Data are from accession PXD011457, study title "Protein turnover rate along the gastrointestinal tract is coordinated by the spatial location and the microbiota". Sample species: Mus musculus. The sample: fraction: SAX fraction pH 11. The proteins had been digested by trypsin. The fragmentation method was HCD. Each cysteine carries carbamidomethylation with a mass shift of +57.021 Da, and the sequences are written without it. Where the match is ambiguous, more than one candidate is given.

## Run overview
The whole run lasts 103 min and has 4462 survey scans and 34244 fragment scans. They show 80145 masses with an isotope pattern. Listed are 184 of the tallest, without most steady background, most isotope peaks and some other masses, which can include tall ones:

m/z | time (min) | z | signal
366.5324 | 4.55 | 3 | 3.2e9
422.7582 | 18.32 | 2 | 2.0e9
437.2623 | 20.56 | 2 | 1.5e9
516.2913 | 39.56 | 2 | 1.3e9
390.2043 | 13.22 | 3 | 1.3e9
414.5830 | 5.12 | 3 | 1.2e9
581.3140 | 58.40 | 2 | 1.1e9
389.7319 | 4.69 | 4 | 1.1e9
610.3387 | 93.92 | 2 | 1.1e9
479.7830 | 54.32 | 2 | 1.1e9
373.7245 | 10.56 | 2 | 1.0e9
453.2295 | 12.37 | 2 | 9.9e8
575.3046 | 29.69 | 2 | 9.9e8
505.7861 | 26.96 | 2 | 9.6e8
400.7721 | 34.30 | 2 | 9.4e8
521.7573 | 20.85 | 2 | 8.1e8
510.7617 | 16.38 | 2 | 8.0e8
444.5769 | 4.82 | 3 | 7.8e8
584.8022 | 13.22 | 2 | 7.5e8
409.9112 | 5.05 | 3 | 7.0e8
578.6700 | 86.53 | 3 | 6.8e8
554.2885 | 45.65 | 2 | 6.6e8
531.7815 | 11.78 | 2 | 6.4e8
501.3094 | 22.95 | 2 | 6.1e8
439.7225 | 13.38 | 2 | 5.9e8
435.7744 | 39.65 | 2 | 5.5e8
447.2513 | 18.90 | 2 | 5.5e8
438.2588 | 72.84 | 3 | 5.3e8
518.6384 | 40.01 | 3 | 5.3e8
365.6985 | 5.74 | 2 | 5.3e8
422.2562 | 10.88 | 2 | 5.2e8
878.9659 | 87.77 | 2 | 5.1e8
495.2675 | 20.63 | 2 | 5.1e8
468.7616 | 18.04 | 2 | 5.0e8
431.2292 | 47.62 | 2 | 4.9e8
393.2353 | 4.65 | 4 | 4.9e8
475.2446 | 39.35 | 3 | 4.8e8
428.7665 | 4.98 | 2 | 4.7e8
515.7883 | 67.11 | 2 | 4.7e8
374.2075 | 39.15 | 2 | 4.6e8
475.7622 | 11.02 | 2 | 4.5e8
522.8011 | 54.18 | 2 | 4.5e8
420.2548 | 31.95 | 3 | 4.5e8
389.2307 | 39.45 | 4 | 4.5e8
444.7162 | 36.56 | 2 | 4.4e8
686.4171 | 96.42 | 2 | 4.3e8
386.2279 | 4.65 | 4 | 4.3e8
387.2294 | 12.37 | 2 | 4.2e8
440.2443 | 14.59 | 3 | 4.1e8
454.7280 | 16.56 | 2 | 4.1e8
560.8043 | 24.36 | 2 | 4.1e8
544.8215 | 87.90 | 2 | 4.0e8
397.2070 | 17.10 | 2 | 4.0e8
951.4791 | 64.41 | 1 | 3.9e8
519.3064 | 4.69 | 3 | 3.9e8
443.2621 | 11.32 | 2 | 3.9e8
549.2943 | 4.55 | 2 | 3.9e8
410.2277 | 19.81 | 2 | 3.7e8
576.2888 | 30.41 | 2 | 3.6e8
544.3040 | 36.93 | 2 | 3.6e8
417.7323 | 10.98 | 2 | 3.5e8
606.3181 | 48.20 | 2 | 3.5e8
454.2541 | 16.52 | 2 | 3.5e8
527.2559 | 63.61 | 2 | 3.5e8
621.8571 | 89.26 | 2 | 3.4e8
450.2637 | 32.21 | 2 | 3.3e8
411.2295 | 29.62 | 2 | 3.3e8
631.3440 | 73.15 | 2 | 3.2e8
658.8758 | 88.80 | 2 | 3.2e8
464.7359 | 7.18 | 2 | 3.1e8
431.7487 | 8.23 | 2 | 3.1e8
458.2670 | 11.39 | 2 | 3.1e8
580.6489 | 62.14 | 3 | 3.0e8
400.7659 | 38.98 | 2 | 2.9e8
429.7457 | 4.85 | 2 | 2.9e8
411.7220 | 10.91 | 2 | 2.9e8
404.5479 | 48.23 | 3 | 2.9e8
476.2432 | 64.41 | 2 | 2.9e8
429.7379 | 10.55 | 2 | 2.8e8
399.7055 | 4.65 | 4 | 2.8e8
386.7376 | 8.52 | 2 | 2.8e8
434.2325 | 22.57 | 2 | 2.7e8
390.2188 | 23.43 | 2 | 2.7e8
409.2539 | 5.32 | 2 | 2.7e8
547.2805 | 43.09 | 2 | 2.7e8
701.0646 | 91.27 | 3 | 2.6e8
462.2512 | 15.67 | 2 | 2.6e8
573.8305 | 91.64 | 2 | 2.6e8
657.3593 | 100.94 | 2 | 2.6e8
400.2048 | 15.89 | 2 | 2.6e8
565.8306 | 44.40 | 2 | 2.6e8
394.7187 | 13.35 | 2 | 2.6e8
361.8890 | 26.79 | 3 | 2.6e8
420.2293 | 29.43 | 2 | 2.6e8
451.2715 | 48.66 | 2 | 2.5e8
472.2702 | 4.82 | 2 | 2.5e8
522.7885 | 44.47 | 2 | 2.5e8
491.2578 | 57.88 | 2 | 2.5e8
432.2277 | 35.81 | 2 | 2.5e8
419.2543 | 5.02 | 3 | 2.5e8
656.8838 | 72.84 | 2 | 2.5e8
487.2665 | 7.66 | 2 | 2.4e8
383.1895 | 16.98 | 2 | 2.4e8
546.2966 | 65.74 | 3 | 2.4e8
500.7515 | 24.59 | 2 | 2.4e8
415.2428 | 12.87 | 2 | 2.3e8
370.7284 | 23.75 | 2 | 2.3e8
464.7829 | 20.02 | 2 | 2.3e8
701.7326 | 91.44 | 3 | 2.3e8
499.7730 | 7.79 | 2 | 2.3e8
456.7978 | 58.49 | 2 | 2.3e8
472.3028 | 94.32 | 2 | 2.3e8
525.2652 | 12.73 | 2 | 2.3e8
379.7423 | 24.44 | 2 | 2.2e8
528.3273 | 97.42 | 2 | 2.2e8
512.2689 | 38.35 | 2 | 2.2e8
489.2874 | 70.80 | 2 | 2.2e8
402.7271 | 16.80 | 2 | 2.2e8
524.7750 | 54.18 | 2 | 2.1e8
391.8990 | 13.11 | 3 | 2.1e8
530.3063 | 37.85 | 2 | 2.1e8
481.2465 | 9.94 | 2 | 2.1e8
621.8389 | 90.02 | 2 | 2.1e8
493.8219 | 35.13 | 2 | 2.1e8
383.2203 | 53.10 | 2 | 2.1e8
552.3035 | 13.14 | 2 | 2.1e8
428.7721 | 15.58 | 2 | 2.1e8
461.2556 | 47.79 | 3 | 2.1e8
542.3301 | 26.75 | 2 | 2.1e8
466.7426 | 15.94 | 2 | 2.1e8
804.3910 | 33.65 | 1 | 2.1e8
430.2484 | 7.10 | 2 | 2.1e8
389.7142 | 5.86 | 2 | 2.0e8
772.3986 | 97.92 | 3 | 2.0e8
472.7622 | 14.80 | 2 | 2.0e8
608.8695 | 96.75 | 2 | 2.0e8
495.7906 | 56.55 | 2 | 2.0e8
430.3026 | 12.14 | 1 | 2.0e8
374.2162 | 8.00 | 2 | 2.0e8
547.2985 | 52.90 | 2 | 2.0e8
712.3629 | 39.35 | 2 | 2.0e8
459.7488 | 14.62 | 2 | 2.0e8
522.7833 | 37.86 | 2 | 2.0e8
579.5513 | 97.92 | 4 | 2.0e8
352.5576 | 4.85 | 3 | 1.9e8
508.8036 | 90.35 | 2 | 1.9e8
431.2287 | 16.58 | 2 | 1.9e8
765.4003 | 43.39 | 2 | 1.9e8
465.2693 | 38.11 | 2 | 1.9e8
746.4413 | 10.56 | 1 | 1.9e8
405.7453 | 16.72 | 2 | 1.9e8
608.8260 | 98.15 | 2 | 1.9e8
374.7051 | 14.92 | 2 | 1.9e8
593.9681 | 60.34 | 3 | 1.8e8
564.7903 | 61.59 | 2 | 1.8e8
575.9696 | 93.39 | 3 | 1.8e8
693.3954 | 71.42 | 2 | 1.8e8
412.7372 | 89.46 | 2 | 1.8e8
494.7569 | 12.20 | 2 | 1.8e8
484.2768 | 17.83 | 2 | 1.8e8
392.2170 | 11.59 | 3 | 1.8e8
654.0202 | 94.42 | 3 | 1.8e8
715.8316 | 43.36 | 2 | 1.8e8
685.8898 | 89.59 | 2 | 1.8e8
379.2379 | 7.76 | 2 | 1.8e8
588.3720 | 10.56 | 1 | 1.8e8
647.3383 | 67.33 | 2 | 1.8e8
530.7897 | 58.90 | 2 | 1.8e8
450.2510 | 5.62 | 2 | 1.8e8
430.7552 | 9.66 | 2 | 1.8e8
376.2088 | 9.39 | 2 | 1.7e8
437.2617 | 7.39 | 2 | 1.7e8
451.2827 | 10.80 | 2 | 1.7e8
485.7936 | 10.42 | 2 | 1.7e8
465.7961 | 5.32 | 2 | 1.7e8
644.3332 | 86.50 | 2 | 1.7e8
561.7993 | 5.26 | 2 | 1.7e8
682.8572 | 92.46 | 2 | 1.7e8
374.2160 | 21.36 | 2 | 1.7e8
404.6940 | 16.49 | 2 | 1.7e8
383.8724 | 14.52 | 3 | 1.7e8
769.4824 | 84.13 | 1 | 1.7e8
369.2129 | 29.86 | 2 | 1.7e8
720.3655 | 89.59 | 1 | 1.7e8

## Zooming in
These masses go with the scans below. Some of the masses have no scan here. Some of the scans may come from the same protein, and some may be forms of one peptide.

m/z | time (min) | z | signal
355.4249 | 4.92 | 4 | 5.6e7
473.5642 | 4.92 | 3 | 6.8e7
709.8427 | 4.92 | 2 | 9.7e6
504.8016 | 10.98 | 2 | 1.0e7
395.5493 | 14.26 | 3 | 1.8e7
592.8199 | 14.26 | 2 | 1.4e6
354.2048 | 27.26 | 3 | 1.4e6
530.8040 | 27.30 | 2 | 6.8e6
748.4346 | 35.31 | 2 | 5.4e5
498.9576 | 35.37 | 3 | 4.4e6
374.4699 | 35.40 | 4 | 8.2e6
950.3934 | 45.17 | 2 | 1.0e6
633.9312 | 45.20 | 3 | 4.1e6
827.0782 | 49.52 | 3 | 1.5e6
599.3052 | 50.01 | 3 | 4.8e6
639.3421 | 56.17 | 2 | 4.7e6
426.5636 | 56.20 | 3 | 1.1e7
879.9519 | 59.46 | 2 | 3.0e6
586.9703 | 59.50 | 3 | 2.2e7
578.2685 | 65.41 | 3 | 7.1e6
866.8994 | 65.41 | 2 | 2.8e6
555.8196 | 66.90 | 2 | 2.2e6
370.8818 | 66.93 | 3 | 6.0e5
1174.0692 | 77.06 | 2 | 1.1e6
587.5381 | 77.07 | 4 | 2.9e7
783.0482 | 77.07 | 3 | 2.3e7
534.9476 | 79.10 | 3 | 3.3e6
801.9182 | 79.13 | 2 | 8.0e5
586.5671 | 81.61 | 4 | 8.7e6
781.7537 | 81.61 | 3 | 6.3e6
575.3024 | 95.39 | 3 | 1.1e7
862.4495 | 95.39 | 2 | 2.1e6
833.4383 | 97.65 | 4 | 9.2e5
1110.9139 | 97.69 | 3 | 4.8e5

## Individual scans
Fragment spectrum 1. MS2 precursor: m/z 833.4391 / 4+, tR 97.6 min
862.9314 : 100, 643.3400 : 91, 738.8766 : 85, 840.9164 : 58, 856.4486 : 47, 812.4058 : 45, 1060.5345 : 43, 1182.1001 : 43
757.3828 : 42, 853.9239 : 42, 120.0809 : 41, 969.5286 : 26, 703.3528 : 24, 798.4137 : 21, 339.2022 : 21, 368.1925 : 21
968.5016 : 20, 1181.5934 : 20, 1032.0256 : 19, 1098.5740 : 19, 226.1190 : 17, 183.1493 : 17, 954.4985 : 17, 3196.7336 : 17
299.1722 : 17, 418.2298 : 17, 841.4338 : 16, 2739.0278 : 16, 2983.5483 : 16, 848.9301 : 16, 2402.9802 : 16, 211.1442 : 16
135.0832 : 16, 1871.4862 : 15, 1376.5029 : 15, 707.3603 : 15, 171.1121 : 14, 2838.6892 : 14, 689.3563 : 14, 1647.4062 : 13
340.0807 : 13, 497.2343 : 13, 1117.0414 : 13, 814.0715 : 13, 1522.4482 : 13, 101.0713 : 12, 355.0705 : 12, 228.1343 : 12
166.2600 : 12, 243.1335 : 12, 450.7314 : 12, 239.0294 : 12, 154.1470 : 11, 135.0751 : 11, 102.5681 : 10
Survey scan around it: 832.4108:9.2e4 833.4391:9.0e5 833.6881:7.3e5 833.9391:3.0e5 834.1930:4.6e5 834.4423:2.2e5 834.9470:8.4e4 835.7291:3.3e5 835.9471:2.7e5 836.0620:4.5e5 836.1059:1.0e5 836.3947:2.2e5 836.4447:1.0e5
Peptide call: STIRDRSSGTASSVAFTPLQGLEIVNPQAAEK [fairly high, 90%]
Protein: U4/U6 small nuclear ribonucleoprotein Prp31 (Prpf31, Q8CCF0)
Peak assignments: {"862.9314": "b17^2", "643.3400": "y6", "738.8766": "b15^2", "856.4486": "y8", "812.4058": "b16^2", "1060.5345": "b21^2", "1182.1001": "b23^2+i", "757.3828": "y7", "853.9239": "b17-H2O^2", "120.0809": "immonium F", "969.5286": "y9", "703.3528": "b14^2", "798.4137": "b7-H2O", "339.2022": "PLQ internal", "368.1925": "PQAA internal", "1181.5934": "b23^2", "1032.0256": "b20^2", "1098.5740": "y10", "226.1190": "PQ internal", "183.1493": "PL-CO internal", "299.1722": "LQG internal", "418.2298": "y4", "211.1442": "PL internal", "707.3603": "b21^3", "171.1121": "VA internal", "497.2343": "PQAAE internal", "101.0713": "immonium Q", "243.1335": "LE internal"}

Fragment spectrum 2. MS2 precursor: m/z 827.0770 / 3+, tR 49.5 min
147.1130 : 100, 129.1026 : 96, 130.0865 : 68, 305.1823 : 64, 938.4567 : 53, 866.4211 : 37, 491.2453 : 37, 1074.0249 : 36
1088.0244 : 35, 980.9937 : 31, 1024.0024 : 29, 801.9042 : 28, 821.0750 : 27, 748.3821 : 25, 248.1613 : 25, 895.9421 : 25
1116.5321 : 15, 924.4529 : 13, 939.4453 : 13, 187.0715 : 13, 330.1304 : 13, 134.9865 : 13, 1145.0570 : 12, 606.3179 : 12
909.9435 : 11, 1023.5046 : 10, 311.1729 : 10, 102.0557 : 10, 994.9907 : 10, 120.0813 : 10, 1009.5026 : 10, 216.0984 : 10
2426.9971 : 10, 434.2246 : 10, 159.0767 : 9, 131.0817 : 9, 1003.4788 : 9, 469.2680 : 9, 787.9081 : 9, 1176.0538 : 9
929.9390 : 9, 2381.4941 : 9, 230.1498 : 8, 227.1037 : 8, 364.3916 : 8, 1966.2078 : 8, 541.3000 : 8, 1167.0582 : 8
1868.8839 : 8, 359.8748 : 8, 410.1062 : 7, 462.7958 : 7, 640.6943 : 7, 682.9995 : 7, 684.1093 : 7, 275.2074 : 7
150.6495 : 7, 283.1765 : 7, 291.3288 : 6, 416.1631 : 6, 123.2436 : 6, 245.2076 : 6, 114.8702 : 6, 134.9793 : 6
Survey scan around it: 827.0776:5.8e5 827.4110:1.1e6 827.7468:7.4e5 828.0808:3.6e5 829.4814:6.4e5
Peptide call: GGTLQRSTSFRQGPEESGLGEGTK [fairly high, 90%]
Protein: Unconventional myosin-XVIIIa (Myo18a, Q9JMH9)
Peak assignments: {"147.1130": "y1", "129.1026": "y1-H2O", "130.0865": "y1-NH3", "305.1823": "y3", "938.4567": "b18^2", "866.4211": "b16^2", "491.2453": "y5", "1088.0244": "b21^2", "801.9042": "b15^2", "821.0750": "precursor-H2O^3", "748.3821": "y8", "248.1613": "y2", "1116.5321": "b22^2", "187.0715": "GE internal", "909.9435": "b17^2", "1023.5046": "b20^2", "311.1729": "b4-H2O", "102.0557": "immonium E", "994.9907": "b19^2", "120.0813": "immonium F", "216.0984": "b3", "434.2246": "y4", "159.0767": "GT internal", "131.0817": "GT-CO internal", "1003.4788": "y19-NH3^2", "929.9390": "b18-NH3^2", "230.1498": "y2-H2O", "227.1037": "PE internal", "1167.0582": "b23^2"}

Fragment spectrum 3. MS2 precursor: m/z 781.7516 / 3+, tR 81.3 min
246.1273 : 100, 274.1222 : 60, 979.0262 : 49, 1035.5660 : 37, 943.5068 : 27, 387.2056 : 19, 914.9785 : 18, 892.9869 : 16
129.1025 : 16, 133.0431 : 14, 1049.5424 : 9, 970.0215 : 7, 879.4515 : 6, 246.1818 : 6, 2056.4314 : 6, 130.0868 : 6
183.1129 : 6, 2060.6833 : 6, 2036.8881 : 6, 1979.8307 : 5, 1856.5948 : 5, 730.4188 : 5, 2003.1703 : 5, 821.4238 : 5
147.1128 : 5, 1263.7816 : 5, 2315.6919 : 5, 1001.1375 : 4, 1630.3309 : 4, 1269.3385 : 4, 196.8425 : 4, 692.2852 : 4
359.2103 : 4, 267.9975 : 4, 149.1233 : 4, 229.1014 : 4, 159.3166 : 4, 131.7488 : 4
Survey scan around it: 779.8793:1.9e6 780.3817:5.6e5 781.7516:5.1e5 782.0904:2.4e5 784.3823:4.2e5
Peptide call: CLIATGGTPRSLSAIDRAGAEVK [fairly high, 90%]
Protein: Apoptosis-inducing factor 1, mitochondrial (Aifm1, Q9Z0X1)
Peak assignments: {"246.1273": "a2", "274.1222": "b2", "979.0262": "y20^2", "1035.5660": "y21^2", "943.5068": "y19^2", "387.2056": "b3", "892.9869": "y18^2", "129.1025": "y1-H2O", "133.0431": "a1", "1049.5424": "b21^2", "970.0215": "y20-H2O^2", "246.1818": "y2", "130.0868": "y1-NH3", "730.4188": "y7", "147.1128": "y1", "359.2103": "a3"}

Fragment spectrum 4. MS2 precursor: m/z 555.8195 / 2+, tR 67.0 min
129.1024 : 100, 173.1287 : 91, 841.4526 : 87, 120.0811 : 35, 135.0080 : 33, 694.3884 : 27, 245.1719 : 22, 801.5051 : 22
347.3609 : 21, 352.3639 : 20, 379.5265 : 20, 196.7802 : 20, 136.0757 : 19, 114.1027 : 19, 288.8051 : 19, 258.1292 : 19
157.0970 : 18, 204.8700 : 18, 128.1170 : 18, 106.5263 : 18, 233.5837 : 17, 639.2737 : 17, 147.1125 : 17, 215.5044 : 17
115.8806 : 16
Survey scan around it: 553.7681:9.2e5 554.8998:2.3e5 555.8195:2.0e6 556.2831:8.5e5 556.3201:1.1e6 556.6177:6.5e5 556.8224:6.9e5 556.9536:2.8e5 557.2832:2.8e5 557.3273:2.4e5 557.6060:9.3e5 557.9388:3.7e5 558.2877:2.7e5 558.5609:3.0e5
Peptide call: GVIFYLRDK [fairly high, 85%]; another sequence or form [very low, 15%]
Protein: Apoptosis-inducing factor 1, mitochondrial (Aifm1, Q9Z0X1)
Peak assignments: {"129.1024": "a2", "841.4526": "y6", "120.0811": "immonium F", "694.3884": "y5", "136.0757": "immonium Y", "157.0970": "b2", "147.1125": "y1"}

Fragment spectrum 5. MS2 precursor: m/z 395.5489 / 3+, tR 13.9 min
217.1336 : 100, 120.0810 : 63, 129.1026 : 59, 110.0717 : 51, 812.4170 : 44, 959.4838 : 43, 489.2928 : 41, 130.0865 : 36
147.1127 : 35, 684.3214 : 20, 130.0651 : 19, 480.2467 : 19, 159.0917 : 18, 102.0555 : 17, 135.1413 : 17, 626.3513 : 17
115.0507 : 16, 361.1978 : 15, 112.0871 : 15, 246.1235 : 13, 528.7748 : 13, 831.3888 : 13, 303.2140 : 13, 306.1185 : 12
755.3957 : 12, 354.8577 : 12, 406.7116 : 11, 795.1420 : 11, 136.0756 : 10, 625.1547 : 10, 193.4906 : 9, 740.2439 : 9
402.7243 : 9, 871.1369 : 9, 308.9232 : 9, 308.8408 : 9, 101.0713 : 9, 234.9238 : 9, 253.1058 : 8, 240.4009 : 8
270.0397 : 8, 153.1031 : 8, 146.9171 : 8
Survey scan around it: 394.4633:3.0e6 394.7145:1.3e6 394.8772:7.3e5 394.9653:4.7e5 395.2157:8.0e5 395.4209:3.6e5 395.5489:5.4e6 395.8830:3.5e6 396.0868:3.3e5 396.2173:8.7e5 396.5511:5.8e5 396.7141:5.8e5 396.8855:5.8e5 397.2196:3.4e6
Peptide call: KPFGEHWRK [high, 99%]
Protein: Succinate dehydrogenase [ubiquinone] flavoprotein subunit, mitochondrial (Sdha, Q8K2B3)
Peak assignments: {"120.0810": "immonium F", "129.1026": "y1-H2O", "110.0717": "immonium H", "812.4170": "y6", "959.4838": "y7", "489.2928": "y3", "130.0865": "y1-NH3", "147.1127": "y1", "480.2467": "y7^2", "159.0917": "immonium W", "102.0555": "immonium E", "626.3513": "y4", "112.0871": "immonium R-NH3", "528.7748": "y8^2", "303.2140": "y2", "755.3957": "y5", "406.7116": "y6^2"}

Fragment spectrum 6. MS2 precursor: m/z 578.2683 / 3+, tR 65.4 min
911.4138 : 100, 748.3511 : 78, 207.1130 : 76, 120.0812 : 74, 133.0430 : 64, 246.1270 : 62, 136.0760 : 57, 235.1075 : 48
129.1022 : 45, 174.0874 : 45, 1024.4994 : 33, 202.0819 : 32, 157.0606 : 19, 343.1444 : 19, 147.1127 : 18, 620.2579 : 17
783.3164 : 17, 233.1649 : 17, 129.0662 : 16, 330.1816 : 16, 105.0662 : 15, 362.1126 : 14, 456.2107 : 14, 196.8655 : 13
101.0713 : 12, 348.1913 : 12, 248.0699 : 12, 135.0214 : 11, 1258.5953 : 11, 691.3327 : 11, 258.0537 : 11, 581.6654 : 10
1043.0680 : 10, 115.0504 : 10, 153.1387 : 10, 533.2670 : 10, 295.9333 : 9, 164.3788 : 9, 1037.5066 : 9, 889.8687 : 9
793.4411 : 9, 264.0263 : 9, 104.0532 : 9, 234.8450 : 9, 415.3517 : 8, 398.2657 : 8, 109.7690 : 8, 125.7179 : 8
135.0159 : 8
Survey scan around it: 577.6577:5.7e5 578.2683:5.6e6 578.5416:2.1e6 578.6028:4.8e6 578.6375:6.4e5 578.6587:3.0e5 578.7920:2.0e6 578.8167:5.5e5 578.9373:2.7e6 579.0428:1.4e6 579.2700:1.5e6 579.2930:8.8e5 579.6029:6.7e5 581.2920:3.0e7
Peptide call: NSCISFIYGGCRGNK [high, 99%]
Protein: Kunitz-type protease inhibitor 2 (Spint2, Q9WU03)
Peak assignments: {"911.4138": "y8", "748.3511": "y7", "207.1130": "SF-CO internal", "120.0812": "immonium F", "133.0430": "immonium C(cam)", "136.0760": "immonium Y", "235.1075": "SF internal", "129.1022": "y1-H2O", "174.0874": "a2", "1024.4994": "y9", "202.0819": "b2", "147.1127": "y1", "330.1816": "ISF-H2O internal", "362.1126": "b3", "456.2107": "y8^2", "348.1913": "ISF internal", "248.0699": "SC internal", "1258.5953": "y11", "691.3327": "y6", "115.0504": "GG internal"}

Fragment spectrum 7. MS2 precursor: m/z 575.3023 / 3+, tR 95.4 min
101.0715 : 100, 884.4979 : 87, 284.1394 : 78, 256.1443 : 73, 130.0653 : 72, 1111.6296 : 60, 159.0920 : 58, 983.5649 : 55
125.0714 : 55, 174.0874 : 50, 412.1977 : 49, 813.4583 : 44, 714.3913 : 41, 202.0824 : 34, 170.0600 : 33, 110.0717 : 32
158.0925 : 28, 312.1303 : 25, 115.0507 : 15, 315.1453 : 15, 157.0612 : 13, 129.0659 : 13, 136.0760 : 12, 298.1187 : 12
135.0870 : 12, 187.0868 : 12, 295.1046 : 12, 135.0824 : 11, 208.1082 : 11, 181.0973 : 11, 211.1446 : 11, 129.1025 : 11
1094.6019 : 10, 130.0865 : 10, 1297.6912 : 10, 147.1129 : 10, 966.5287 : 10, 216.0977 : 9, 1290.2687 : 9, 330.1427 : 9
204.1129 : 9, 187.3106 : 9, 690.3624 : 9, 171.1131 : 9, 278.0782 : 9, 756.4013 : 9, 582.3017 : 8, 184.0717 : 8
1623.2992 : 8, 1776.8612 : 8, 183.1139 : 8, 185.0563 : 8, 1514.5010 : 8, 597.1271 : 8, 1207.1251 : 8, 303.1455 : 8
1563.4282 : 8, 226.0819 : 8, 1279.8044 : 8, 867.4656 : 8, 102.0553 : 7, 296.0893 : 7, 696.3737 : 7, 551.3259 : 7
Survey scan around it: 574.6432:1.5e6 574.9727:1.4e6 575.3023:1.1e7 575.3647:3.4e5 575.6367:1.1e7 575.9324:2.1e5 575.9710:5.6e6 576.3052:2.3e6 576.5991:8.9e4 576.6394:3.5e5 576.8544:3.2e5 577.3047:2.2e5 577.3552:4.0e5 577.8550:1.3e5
Peptide call: NSQPWQVAVYRFTK [high, 99%]
Protein: Kallikrein-1 (Klk1, P15947) (or a close relative)
Peak assignments: {"101.0715": "immonium Q", "884.4979": "y7", "1111.6296": "y9", "159.0920": "immonium W", "983.5649": "y8", "174.0874": "a2", "412.1977": "QPW internal", "813.4583": "y6", "714.3913": "y5", "202.0824": "b2", "312.1303": "b3-H2O", "136.0760": "immonium Y", "129.1025": "y1-H2O", "1094.6019": "y9-NH3", "130.0865": "y1-NH3", "1297.6912": "y10", "147.1129": "y1", "966.5287": "y8-NH3", "330.1427": "b3", "582.3017": "PWQVA internal", "184.0717": "b2-H2O", "185.0563": "b2-NH3", "867.4656": "y7-NH3", "696.3737": "y5-H2O", "551.3259": "y4"}

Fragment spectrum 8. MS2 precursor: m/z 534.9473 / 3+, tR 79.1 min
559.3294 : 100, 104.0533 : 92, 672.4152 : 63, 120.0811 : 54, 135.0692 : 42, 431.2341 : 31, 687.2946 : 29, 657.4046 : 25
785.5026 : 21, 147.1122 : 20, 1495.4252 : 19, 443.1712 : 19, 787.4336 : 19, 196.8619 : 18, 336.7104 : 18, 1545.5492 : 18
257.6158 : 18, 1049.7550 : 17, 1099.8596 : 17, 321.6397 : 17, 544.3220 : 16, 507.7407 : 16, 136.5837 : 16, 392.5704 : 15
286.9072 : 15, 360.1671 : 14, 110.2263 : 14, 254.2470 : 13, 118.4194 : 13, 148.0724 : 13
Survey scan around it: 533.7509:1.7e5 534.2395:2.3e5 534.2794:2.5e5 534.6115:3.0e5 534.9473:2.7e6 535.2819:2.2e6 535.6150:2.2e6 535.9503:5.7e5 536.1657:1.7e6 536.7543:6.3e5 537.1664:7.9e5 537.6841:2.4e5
Peptide call: MPACNIMLLGAQRK [fairly high, 90%]
Protein: U4/U6 small nuclear ribonucleoprotein Prp31 (Prpf31, Q8CCF0)
Peak assignments: {"559.3294": "y5", "104.0533": "immonium M", "672.4152": "y6", "687.2946": "b6", "785.5026": "y7", "147.1122": "y1", "443.1712": "PACN internal", "336.7104": "y6^2"}

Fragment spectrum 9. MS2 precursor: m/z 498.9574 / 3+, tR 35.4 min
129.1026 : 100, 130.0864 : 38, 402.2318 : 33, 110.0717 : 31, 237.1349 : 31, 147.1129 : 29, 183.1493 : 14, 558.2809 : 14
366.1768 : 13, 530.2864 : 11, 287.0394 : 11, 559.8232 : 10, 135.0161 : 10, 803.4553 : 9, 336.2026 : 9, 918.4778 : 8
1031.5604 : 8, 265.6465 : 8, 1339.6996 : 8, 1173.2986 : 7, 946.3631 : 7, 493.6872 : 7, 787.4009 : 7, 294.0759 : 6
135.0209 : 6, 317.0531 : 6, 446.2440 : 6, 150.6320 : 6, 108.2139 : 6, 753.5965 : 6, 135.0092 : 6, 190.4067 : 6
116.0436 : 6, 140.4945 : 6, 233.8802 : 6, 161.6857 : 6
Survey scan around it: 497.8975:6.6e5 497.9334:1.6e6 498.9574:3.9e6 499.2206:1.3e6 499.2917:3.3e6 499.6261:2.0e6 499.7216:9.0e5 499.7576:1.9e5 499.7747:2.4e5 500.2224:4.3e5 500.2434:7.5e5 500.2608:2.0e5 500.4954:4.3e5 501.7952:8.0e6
Peptide call: KVVHLDVRGNMVK [fairly high, 90%]
Protein: Apoptosis-inducing factor 1, mitochondrial (Aifm1, Q9Z0X1)
Peak assignments: {"129.1026": "y1-H2O", "130.0864": "y1-NH3", "402.2318": "y7^2", "110.0717": "immonium H", "147.1129": "y1", "366.1768": "HLD internal", "559.8232": "b10^2", "803.4553": "y7", "336.2026": "VVH internal", "918.4778": "y8", "1031.5604": "y9"}

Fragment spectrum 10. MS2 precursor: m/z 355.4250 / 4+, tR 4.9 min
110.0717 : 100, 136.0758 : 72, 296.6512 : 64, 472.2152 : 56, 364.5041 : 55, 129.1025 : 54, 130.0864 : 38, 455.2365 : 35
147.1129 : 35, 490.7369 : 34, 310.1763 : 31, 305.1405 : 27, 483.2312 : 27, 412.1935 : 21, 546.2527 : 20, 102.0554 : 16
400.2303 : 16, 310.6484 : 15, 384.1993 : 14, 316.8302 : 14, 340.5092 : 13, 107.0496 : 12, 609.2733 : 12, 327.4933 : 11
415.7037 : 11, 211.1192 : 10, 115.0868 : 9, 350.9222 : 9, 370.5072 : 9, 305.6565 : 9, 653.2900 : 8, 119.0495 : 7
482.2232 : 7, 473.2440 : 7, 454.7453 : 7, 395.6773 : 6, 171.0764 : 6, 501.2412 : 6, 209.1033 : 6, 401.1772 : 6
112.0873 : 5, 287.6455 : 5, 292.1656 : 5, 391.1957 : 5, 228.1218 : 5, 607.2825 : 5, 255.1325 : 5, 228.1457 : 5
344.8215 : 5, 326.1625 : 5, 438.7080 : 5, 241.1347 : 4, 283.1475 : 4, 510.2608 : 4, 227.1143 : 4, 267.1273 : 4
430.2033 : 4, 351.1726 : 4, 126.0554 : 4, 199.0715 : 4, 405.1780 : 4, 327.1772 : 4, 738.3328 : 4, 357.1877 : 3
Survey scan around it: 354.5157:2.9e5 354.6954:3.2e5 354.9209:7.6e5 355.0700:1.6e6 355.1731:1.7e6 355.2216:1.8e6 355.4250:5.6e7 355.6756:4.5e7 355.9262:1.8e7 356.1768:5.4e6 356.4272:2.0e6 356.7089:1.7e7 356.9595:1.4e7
Peptide call: ESRGAHAREDYK [fairly high, 90%]
Protein: Succinate dehydrogenase [ubiquinone] flavoprotein subunit, mitochondrial (Sdha, Q8K2B3)
Peak assignments: {"110.0717": "immonium H", "136.0758": "immonium Y", "472.2152": "ARED internal", "129.1025": "y1-H2O", "130.0864": "y1-NH3", "147.1129": "y1", "310.1763": "y2", "483.2312": "b5-H2O", "412.1935": "b4-H2O", "546.2527": "b10-H2O^2", "102.0554": "a1", "310.6484": "b6-H2O^2", "350.9222": "precursor-H2O^4", "370.5072": "b10^3", "473.2440": "a5", "501.2412": "b5", "209.1033": "AH internal", "401.1772": "RED internal", "112.0873": "immonium R-NH3", "292.1656": "y2-H2O", "391.1957": "y6^2", "228.1457": "AR internal", "430.2033": "b4", "351.1726": "precursor-H2O^4+i", "199.0715": "b2-H2O", "357.1877": "ARE internal"}

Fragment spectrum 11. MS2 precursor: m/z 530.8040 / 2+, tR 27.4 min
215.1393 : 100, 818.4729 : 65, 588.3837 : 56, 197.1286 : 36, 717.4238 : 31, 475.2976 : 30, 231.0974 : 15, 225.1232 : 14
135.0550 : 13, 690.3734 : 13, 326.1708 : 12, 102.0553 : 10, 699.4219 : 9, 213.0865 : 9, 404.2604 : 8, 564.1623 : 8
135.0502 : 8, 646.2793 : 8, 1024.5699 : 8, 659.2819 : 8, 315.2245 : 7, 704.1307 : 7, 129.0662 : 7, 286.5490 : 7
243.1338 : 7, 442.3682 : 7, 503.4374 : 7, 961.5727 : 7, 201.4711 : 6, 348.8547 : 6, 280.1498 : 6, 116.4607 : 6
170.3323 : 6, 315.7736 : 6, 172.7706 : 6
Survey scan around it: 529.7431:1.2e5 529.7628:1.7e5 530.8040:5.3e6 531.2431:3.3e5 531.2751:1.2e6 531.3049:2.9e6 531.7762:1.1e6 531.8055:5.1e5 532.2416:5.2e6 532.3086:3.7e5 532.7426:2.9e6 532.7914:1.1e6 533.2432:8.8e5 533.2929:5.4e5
Peptide call: ELTELARTK [high, 99%]
Protein: Fatty acid CoA ligase Acsl3 (Acsl3, Q9CZW4)
Peak assignments: {"215.1393": "a2", "818.4729": "y7", "588.3837": "y5", "717.4238": "y6", "475.2976": "y4", "231.0974": "TE internal", "225.1232": "b2-H2O", "326.1708": "b3-H2O", "102.0553": "a1", "213.0865": "TE-H2O internal", "404.2604": "y3", "243.1338": "b2"}

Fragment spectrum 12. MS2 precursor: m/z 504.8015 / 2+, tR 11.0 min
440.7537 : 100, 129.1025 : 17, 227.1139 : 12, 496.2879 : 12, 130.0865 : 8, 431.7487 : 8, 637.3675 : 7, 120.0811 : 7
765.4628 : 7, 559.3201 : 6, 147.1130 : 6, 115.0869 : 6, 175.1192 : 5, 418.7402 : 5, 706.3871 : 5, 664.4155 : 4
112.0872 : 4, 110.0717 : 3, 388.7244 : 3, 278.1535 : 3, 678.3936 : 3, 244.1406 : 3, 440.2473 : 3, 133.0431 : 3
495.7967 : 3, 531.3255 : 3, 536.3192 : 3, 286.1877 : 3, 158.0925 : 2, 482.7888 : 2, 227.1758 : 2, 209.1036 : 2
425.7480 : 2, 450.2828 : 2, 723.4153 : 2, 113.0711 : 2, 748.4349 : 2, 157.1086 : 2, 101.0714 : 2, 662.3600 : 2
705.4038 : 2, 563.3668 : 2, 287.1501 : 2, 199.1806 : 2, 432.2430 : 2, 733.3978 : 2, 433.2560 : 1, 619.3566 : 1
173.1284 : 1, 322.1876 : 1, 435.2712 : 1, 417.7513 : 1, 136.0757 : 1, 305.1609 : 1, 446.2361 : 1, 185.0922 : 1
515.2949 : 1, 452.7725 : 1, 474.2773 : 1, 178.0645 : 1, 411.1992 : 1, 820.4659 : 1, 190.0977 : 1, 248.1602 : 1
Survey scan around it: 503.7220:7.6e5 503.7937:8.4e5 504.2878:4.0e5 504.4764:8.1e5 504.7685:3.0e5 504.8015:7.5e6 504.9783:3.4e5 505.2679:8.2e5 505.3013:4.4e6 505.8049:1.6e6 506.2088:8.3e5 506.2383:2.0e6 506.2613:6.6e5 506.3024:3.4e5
Peptide call: SRTTLFRK [high, 99%]
Protein: Apoptosis-inducing factor 1, mitochondrial (Aifm1, Q9Z0X1)
Peak assignments: {"129.1025": "y1-H2O", "227.1139": "b2-NH3", "496.2879": "precursor-NH3^2", "130.0865": "y1-NH3", "431.7487": "b7^2", "120.0811": "immonium F", "765.4628": "y6", "559.3201": "b5", "147.1130": "y1", "706.3871": "b6", "664.4155": "y5", "112.0872": "immonium R-NH3", "678.3936": "a6", "244.1406": "b2", "495.7967": "precursor-H2O^2", "531.3255": "a5", "286.1877": "y2-NH3", "450.2828": "y3", "748.4349": "y6-NH3", "563.3668": "y4", "433.2560": "y3-NH3", "446.2361": "b4", "452.7725": "y7-NH3^2"}

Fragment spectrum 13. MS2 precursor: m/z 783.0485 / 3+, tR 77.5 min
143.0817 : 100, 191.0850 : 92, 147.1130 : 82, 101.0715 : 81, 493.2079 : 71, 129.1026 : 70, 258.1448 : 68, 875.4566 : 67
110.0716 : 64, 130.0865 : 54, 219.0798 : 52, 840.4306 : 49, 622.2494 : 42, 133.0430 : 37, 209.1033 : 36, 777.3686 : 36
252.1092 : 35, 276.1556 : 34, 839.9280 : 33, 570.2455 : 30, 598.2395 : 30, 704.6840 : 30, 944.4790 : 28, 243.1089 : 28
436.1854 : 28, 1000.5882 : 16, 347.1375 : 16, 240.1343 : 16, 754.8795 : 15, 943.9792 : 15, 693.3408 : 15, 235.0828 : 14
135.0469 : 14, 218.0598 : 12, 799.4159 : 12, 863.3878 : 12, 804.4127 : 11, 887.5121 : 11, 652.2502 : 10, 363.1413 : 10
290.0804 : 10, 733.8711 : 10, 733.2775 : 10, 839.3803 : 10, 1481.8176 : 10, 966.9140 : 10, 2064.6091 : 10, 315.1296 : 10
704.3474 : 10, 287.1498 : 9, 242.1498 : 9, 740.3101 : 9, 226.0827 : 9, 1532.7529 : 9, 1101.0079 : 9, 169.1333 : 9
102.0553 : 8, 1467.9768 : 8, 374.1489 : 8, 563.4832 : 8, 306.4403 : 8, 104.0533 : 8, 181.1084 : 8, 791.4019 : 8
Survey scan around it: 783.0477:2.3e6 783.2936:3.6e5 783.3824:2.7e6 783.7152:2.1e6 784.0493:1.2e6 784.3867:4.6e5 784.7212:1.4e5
Peptide call: SMQNHAAVFRVGSVLQEGCEK [high, 99%]
Protein: Succinate dehydrogenase [ubiquinone] flavoprotein subunit, mitochondrial (Sdha, Q8K2B3)
Peak assignments: {"143.0817": "AA internal", "191.0850": "a2", "147.1130": "y1", "101.0715": "immonium Q", "493.2079": "y4", "129.1026": "y1-H2O", "258.1448": "y2-H2O", "875.4566": "y16^2", "110.0716": "immonium H", "130.0865": "y1-NH3", "219.0798": "b2", "840.4306": "y15^2+i", "622.2494": "y5", "133.0430": "immonium C(cam)", "209.1033": "HA internal", "777.3686": "precursor-NH3^3", "252.1092": "NH internal", "276.1556": "y2", "839.9280": "y15^2", "570.2455": "a5", "598.2395": "b5", "944.4790": "y17^2+i", "243.1089": "QN internal", "436.1854": "y3", "347.1375": "b3", "754.8795": "y13^2", "943.9792": "y17^2", "693.3408": "b13^2", "218.0598": "GC internal", "799.4159": "b15^2", "863.3878": "y7", "804.4127": "y14^2", "652.2502": "b6-NH3", "290.0804": "CE internal", "733.8711": "b14-H2O^2", "733.2775": "y6-NH3", "839.3803": "b8", "315.1296": "QEG internal", "242.1498": "LQ internal", "740.3101": "b7", "1101.0079": "b20^2", "102.0553": "immonium E", "374.1489": "MQN internal", "104.0533": "immonium M", "181.1084": "HA-CO internal"}

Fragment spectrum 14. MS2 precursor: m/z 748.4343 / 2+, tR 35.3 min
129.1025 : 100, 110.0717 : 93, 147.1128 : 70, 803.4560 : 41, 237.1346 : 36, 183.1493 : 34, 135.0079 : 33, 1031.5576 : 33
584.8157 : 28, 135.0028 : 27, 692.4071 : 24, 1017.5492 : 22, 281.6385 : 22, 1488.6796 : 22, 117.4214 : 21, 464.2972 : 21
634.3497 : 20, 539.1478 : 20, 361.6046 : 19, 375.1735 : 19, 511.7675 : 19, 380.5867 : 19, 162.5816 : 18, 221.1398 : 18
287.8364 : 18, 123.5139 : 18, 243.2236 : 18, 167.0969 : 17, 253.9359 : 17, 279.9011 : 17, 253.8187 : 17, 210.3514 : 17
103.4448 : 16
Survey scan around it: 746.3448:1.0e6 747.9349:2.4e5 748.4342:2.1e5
Peptide call: KVVHLDVRGNMVK picked at isotope +1 [fairly high, 90%]
Protein: Apoptosis-inducing factor 1, mitochondrial (Aifm1, Q9Z0X1)
Peak assignments: {"129.1025": "y1-H2O", "110.0717": "immonium H", "147.1128": "y1", "803.4560": "y7", "1031.5576": "y9", "584.8157": "y10^2", "692.4071": "b6", "464.2972": "b4", "634.3497": "y11^2"}

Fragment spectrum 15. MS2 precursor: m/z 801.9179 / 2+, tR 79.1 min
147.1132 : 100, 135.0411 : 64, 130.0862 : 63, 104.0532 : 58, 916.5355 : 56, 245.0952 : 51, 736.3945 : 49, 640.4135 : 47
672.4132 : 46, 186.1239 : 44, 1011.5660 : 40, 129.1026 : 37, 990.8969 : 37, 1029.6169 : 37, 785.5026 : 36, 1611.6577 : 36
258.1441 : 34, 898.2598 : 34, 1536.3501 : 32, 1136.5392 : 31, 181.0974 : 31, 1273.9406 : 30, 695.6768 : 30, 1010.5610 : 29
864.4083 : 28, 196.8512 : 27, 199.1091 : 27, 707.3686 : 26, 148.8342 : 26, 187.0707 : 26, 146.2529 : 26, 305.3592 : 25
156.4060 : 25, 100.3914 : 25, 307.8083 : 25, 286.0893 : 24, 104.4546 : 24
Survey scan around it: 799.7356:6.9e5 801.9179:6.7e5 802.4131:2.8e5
Same neutral mass as scan 8, in a different charge state and at about the same time. Shared peaks include that scan's y1, y6 and y7.
Peptide call: MPACNIMLLGAQRK [fairly high, 90%]
Protein: U4/U6 small nuclear ribonucleoprotein Prp31 (Prpf31, Q8CCF0)
Peak assignments: {"147.1132": "y1", "130.0862": "y1-NH3", "104.0532": "immonium M", "916.5355": "y8", "736.3945": "y13^2", "672.4132": "y6", "129.1026": "y1-H2O", "1029.6169": "y9", "785.5026": "y7"}

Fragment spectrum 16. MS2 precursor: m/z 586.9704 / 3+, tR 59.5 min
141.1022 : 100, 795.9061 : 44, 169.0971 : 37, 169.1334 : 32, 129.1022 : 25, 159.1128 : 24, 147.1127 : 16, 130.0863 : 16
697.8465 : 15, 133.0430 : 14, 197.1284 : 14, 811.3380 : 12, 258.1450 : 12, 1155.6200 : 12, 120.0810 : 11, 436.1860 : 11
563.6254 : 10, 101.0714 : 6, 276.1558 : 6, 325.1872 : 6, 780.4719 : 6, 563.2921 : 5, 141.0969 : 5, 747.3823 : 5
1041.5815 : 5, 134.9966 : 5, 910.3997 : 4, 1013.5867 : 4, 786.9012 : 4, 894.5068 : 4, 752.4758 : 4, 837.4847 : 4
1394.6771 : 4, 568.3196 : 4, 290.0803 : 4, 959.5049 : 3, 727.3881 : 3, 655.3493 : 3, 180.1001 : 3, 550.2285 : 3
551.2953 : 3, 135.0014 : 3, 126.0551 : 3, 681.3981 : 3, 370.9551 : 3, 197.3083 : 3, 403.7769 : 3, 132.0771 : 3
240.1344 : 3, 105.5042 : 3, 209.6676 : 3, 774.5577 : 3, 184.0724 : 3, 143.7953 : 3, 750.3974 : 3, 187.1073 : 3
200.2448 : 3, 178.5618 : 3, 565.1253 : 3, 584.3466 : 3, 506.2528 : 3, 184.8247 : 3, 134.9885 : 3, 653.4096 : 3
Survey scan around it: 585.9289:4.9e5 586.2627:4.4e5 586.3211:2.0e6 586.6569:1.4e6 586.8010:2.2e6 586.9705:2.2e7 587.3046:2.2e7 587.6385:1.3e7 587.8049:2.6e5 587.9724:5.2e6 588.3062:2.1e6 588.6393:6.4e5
Peptide call: APPVQSRIVGGFNCEK [high, 99%]
Protein: Kallikrein-1 (Klk1, P15947) (or a close relative)
Peak assignments: {"141.1022": "a2", "795.9061": "y14^2", "169.0971": "b2", "169.1334": "PV-CO internal", "129.1022": "y1-H2O", "147.1127": "y1", "130.0863": "y1-NH3", "697.8465": "y12^2", "133.0430": "immonium C(cam)", "197.1284": "PV internal", "811.3380": "y7", "258.1450": "y2-H2O", "120.0810": "immonium F", "436.1860": "y3", "563.6254": "y15^3+i", "101.0714": "immonium Q", "276.1558": "y2", "325.1872": "PVQ internal", "563.2921": "y15^3", "747.3823": "y13^2", "910.3997": "y8", "786.9012": "y14-H2O^2", "1394.6771": "y12", "568.3196": "PVQSR internal", "290.0803": "CE internal", "550.2285": "y4"}

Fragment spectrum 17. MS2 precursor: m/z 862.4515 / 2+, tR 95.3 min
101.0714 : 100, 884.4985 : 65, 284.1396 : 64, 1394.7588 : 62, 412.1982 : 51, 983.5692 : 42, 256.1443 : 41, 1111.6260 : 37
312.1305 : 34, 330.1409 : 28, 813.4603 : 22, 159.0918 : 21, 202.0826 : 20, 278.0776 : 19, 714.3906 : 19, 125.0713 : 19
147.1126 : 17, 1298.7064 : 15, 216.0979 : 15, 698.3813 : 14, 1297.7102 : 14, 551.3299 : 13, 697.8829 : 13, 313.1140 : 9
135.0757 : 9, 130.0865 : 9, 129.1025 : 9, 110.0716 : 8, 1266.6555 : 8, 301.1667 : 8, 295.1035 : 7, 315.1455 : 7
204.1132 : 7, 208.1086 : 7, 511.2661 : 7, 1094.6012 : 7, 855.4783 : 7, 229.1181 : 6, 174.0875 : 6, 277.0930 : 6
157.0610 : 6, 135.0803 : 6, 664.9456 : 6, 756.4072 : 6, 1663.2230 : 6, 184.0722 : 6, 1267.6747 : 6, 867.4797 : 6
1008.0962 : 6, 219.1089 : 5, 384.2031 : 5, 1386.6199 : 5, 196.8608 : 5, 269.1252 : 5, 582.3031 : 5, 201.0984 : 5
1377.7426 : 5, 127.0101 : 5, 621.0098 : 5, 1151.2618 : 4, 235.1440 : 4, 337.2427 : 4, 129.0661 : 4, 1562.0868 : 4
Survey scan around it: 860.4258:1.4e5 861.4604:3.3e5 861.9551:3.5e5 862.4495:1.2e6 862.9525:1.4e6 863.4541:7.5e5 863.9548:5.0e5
Same neutral mass as scan 7, in a different charge state and at about the same time. Shared peaks include that scan's y1, y4, y5, y6, y7, y8, y9 and y10.
Peptide call: NSQPWQVAVYRFTK [high, 99%]
Protein: Kallikrein-1 (Klk1, P15947) (or a close relative)
Peak assignments: {"101.0714": "immonium Q", "884.4985": "y7", "284.1396": "PW internal", "1394.7588": "y11", "412.1982": "QPW internal", "983.5692": "y8", "256.1443": "PW-CO internal", "1111.6260": "y9", "312.1305": "b3-H2O", "330.1409": "b3", "813.4603": "y6", "159.0918": "immonium W", "202.0826": "b2", "714.3906": "y5", "147.1126": "y1", "1298.7064": "y10+i", "216.0979": "SQ internal", "698.3813": "y11^2+i", "1297.7102": "y10", "551.3299": "y4", "697.8829": "y11^2", "313.1140": "b3-NH3", "130.0865": "y1-NH3", "129.1025": "y1-H2O", "315.1455": "WQ internal", "511.2661": "PWQV internal", "1094.6012": "y9-NH3", "174.0875": "a2", "184.0722": "b2-H2O", "867.4797": "y7-NH3", "582.3031": "PWQVA internal", "1377.7426": "y11-NH3"}

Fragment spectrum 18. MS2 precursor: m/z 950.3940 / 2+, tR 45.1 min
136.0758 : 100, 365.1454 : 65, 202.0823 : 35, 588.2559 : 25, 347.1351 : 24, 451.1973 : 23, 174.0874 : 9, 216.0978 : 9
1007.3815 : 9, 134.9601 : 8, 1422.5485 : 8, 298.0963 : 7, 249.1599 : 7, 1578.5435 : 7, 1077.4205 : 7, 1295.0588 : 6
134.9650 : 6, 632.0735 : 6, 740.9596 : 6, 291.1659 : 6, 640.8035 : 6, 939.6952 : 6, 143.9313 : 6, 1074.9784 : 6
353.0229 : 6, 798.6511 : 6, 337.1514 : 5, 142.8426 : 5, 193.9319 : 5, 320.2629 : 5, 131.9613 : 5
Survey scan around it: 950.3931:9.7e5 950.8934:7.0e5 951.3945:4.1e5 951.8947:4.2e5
Peptide call: NSYLSQEACMQHCSGK [fairly high, 90%]
Protein: Kunitz-type protease inhibitor 2 (Spint2, Q9WU03)
Peak assignments: {"136.0758": "immonium Y", "365.1454": "b3", "202.0823": "b2", "588.2559": "y5", "347.1351": "b3-H2O", "451.1973": "y4", "174.0874": "a2", "216.0978": "SQ internal", "1007.3815": "y8", "1422.5485": "y12", "298.0963": "HC internal", "291.1659": "y3", "337.1514": "a3"}

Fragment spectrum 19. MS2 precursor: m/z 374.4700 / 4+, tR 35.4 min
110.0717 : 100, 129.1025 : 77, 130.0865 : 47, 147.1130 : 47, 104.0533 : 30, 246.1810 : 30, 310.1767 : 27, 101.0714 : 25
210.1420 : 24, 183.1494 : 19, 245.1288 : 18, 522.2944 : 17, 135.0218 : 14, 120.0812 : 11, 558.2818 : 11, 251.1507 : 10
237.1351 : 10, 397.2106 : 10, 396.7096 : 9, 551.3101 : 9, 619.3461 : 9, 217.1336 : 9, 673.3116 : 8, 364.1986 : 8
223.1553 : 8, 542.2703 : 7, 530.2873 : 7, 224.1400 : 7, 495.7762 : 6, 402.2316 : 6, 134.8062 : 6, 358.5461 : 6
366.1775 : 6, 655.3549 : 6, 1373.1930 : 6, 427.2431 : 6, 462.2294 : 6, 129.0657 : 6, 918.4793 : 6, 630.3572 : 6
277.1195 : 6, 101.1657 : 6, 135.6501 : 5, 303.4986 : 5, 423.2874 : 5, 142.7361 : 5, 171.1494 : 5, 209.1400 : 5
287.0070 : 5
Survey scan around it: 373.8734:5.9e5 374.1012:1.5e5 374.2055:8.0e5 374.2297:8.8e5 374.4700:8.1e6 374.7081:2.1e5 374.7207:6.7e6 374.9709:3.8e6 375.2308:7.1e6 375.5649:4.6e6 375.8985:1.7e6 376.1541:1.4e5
The same neutral mass as scan 9, at another charge and at about the same time. Recurring here: that scan's y1, y7^2 and y8.
Peptide call: KVVHLDVRGNMVK [fairly high, 90%]
Protein: Apoptosis-inducing factor 1, mitochondrial (Aifm1, Q9Z0X1)
Peak assignments: {"110.0717": "immonium H", "129.1025": "y1-H2O", "130.0865": "y1-NH3", "147.1130": "y1", "104.0533": "immonium M", "246.1810": "y2", "551.3101": "b10-NH3^2", "224.1400": "b4-NH3^2", "402.2316": "y7^2", "366.1775": "HLD internal", "427.2431": "VRGN internal", "918.4793": "y8"}

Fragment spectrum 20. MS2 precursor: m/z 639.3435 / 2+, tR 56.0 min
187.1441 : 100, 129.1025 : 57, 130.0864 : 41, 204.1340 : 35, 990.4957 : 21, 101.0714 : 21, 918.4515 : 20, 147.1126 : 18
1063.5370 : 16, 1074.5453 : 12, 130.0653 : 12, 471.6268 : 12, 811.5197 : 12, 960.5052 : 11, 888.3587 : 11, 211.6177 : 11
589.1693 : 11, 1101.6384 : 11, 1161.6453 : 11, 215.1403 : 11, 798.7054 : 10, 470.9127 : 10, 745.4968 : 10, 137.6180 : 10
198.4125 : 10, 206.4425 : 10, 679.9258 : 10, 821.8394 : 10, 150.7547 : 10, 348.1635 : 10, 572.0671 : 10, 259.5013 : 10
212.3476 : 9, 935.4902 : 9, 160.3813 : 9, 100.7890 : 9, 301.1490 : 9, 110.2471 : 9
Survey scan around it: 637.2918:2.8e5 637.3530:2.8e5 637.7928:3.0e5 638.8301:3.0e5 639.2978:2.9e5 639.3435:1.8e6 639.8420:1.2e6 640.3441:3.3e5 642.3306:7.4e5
Peptide call: TLQFRQWNGK [high, 98%]
Protein: Apoptosis-inducing factor 1, mitochondrial (Aifm1, Q9Z0X1)
Peak assignments: {"187.1441": "a2", "129.1025": "y1-H2O", "130.0864": "y1-NH3", "204.1340": "y2", "101.0714": "immonium Q", "918.4515": "y7-NH3", "147.1126": "y1", "1063.5370": "y8", "1074.5453": "b8", "960.5052": "b7", "215.1403": "b2", "935.4902": "y7", "301.1490": "y3-NH3"}

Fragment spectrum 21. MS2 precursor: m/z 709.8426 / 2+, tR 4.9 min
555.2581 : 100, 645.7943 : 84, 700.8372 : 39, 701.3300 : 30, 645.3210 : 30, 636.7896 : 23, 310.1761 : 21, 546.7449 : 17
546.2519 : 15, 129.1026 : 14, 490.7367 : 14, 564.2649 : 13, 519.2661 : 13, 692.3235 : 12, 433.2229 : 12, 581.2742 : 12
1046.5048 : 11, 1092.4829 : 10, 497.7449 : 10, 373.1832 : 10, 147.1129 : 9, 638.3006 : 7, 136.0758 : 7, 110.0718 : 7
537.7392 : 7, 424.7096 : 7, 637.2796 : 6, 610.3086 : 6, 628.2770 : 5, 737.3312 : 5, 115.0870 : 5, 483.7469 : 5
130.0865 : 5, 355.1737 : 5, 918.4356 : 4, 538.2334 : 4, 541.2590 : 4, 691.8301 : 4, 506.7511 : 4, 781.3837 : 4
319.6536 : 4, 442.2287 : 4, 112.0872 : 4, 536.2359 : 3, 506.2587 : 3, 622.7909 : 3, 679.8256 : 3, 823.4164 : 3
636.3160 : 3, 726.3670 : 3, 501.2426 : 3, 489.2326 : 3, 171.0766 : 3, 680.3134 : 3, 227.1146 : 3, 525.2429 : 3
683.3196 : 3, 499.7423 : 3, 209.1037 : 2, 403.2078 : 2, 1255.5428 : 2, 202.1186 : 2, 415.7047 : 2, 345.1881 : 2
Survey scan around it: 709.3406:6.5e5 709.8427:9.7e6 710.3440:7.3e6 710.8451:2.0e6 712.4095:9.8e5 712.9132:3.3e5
The same neutral mass as scan 10, in a different charge state and at about the same time. Recurring here: that scan's b5, y1 and y2.
Peptide call: ESRGAHAREDYK [high, 99%]
Protein: Succinate dehydrogenase [ubiquinone] flavoprotein subunit, mitochondrial (Sdha, Q8K2B3)
Peak assignments: {"555.2581": "b10^2", "700.8372": "precursor-H2O^2", "701.3300": "precursor-NH3^2", "645.3210": "y11^2", "636.7896": "b11^2", "310.1761": "y2", "546.7449": "b10-NH3^2", "546.2519": "b10-H2O^2", "129.1026": "y1-H2O", "433.2229": "b8^2", "1046.5048": "y9", "1092.4829": "b10-NH3", "497.7449": "b9^2", "373.1832": "b3", "147.1129": "y1", "638.3006": "b6", "136.0758": "immonium Y", "110.0718": "immonium H", "424.7096": "b8-NH3^2", "610.3086": "a6", "628.2770": "b11-NH3^2", "130.0865": "y1-NH3", "355.1737": "b7^2", "918.4356": "y7", "781.3837": "y6", "319.6536": "b6^2", "112.0872": "immonium R-NH3", "536.2359": "y4-H2O", "636.3160": "y11-H2O^2", "501.2426": "b5", "489.2326": "b9-NH3^2", "209.1037": "AH internal", "1255.5428": "b11-NH3", "345.1881": "a3"}

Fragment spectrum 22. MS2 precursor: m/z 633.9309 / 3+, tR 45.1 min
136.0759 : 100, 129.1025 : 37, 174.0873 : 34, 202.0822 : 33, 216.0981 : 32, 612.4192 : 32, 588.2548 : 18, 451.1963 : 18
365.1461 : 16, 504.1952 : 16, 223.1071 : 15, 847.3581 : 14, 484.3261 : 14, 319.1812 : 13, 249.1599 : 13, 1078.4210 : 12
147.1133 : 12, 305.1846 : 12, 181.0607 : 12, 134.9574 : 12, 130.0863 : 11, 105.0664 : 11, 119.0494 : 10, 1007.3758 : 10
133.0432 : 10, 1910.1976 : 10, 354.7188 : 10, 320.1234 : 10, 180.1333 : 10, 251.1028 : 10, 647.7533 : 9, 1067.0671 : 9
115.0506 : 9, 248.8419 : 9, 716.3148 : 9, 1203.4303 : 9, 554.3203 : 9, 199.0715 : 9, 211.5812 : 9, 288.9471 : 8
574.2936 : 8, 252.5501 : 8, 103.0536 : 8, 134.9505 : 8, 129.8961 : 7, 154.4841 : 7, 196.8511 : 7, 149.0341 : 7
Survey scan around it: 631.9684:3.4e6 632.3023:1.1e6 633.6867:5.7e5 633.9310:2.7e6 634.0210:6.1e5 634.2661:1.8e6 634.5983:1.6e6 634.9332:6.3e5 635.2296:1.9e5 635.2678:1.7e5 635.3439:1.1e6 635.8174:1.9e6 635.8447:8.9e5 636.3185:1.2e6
The same neutral mass as scan 18, at another charge and at about the same time. Shared peaks include that scan's b2, b3, y4, y5 and y8.
Peptide call: NSYLSQEACMQHCSGK [high, 99%]
Protein: Kunitz-type protease inhibitor 2 (Spint2, Q9WU03)
Peak assignments: {"136.0759": "immonium Y", "129.1025": "y1-H2O", "174.0873": "a2", "202.0822": "b2", "216.0981": "SQ internal", "588.2548": "y5", "451.1963": "y4", "365.1461": "b3", "504.1952": "y8^2", "223.1071": "SY-CO internal", "847.3581": "y7", "1078.4210": "y9", "147.1133": "y1", "130.0863": "y1-NH3", "1007.3758": "y8", "133.0432": "immonium C(cam)", "251.1028": "SY internal", "716.3148": "y6"}

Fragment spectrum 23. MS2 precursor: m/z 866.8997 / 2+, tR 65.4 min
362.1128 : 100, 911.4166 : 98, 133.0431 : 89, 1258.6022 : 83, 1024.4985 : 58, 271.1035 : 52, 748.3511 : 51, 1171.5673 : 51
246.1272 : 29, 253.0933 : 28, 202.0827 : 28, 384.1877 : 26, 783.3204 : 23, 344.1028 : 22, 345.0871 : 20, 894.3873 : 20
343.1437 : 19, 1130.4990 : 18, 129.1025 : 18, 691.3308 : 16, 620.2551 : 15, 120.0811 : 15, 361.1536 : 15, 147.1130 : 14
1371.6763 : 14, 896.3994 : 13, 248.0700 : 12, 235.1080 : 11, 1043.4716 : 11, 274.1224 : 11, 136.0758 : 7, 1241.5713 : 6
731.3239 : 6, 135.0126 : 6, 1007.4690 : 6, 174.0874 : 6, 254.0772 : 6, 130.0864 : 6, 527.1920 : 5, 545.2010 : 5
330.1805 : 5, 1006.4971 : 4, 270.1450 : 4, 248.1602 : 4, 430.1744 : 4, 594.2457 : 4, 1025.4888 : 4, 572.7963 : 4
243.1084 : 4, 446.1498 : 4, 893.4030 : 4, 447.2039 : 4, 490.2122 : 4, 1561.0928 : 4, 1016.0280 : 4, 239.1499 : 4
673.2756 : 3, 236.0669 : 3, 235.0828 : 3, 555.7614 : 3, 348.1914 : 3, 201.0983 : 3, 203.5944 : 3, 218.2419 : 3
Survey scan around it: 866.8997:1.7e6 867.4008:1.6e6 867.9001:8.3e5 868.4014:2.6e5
Same neutral mass as scan 6, at another charge and at about the same time. Recurring here: scan 6's b2, b3, y1, y6, y7, y8, y9 and y11.
Peptide call: NSCISFIYGGCRGNK [high, 99%]
Protein: Kunitz-type protease inhibitor 2 (Spint2, Q9WU03)
Peak assignments: {"362.1128": "b3", "911.4166": "y8", "133.0431": "immonium C(cam)", "1258.6022": "y11", "1024.4985": "y9", "748.3511": "y7", "1171.5673": "y10", "246.1272": "CI-CO internal", "202.0827": "b2", "344.1028": "b3-H2O", "345.0871": "b3-NH3", "894.3873": "y8-NH3", "343.1437": "SCI-H2O internal", "129.1025": "y1-H2O", "691.3308": "y6", "120.0811": "immonium F", "361.1536": "SCI internal", "147.1130": "y1", "1371.6763": "y12", "248.0700": "SC internal", "235.1080": "SF internal", "274.1224": "CI internal", "136.0758": "immonium Y", "1241.5713": "y11-NH3", "731.3239": "y7-NH3", "1007.4690": "y9-NH3", "174.0874": "a2", "130.0864": "y1-NH3", "545.2010": "b5-NH3", "330.1805": "ISF-H2O internal", "348.1914": "ISF internal"}

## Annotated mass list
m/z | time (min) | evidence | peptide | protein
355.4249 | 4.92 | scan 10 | ESRGAHAREDYK | Sdha
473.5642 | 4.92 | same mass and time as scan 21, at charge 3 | ESRGAHAREDYK | Sdha
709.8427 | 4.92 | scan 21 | ESRGAHAREDYK | Sdha
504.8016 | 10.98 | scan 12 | SRTTLFRK | Aifm1
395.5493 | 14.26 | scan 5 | KPFGEHWRK | Sdha
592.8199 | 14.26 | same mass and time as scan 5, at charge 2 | KPFGEHWRK | Sdha
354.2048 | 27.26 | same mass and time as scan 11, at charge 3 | ELTELARTK | Acsl3
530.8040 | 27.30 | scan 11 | ELTELARTK | Acsl3
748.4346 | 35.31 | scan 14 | KVVHLDVRGNMVK picked at isotope +1 | Aifm1
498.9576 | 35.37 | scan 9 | KVVHLDVRGNMVK | Aifm1
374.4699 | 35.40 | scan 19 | KVVHLDVRGNMVK | Aifm1
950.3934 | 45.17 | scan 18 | NSYLSQEACMQHCSGK | Spint2
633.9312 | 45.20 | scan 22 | NSYLSQEACMQHCSGK | Spint2
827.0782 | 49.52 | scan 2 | GGTLQRSTSFRQGPEESGLGEGTK | Myo18a
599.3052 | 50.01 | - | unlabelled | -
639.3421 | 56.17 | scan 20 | TLQFRQWNGK | Aifm1
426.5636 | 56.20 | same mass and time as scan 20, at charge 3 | TLQFRQWNGK | Aifm1
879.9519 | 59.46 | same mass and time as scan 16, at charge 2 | APPVQSRIVGGFNCEK | Klk1 (or a close relative)
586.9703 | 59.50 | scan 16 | APPVQSRIVGGFNCEK | Klk1 (or a close relative)
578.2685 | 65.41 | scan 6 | NSCISFIYGGCRGNK | Spint2
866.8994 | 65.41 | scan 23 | NSCISFIYGGCRGNK | Spint2
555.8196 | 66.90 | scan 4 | GVIFYLRDK | Aifm1
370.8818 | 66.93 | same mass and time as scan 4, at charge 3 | GVIFYLRDK | Aifm1
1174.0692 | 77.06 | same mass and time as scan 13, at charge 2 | SMQNHAAVFRVGSVLQEGCEK | Sdha
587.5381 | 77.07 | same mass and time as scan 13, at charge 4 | SMQNHAAVFRVGSVLQEGCEK | Sdha
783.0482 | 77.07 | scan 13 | SMQNHAAVFRVGSVLQEGCEK | Sdha
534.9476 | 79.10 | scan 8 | MPACNIMLLGAQRK | Prpf31
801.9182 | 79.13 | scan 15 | MPACNIMLLGAQRK | Prpf31
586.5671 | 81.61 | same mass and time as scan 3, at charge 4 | CLIATGGTPRSLSAIDRAGAEVK | Aifm1
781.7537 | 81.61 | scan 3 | CLIATGGTPRSLSAIDRAGAEVK | Aifm1
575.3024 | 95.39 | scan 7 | NSQPWQVAVYRFTK | Klk1 (or a close relative)
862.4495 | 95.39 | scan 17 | NSQPWQVAVYRFTK | Klk1 (or a close relative)
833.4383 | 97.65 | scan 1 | STIRDRSSGTASSVAFTPLQGLEIVNPQAAEK | Prpf31
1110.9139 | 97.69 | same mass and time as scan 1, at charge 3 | STIRDRSSGTASSVAFTPLQGLEIVNPQAAEK | Prpf31

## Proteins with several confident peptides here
- Scans 1, 8 and 15: 2 peptides of U4/U6 small nuclear ribonucleoprotein Prp31 (Prpf31, Q8CCF0). These scans cover residues 244-257 and 439-470 of its 499 residues.
- Scans 3, 4, 9, 12, 14, 19 and 20: 5 peptides of Apoptosis-inducing factor 1, mitochondrial (Aifm1, Q9Z0X1). These scans cover residues 189-198, 231-243, 255-285 and 562-570 of its 612 residues.
- Scans 5, 10, 13 and 21: 3 peptides of Succinate dehydrogenase [ubiquinone] flavoprotein subunit, mitochondrial (Sdha, Q8K2B3). These scans cover residues 518-538, 587-598 and 616-624 of its 664 residues.
- Scans 6, 18, 22 and 23: 2 peptides of Kunitz-type protease inhibitor 2 (Spint2, Q9WU03). These scans cover residues 156-186 of its 252 residues.
- Scans 7, 16 and 17: 2 peptides of Kallikrein-1 (Klk1, P15947). These scans cover residues 18-47 of its 261 residues. Each could also come from a close relative.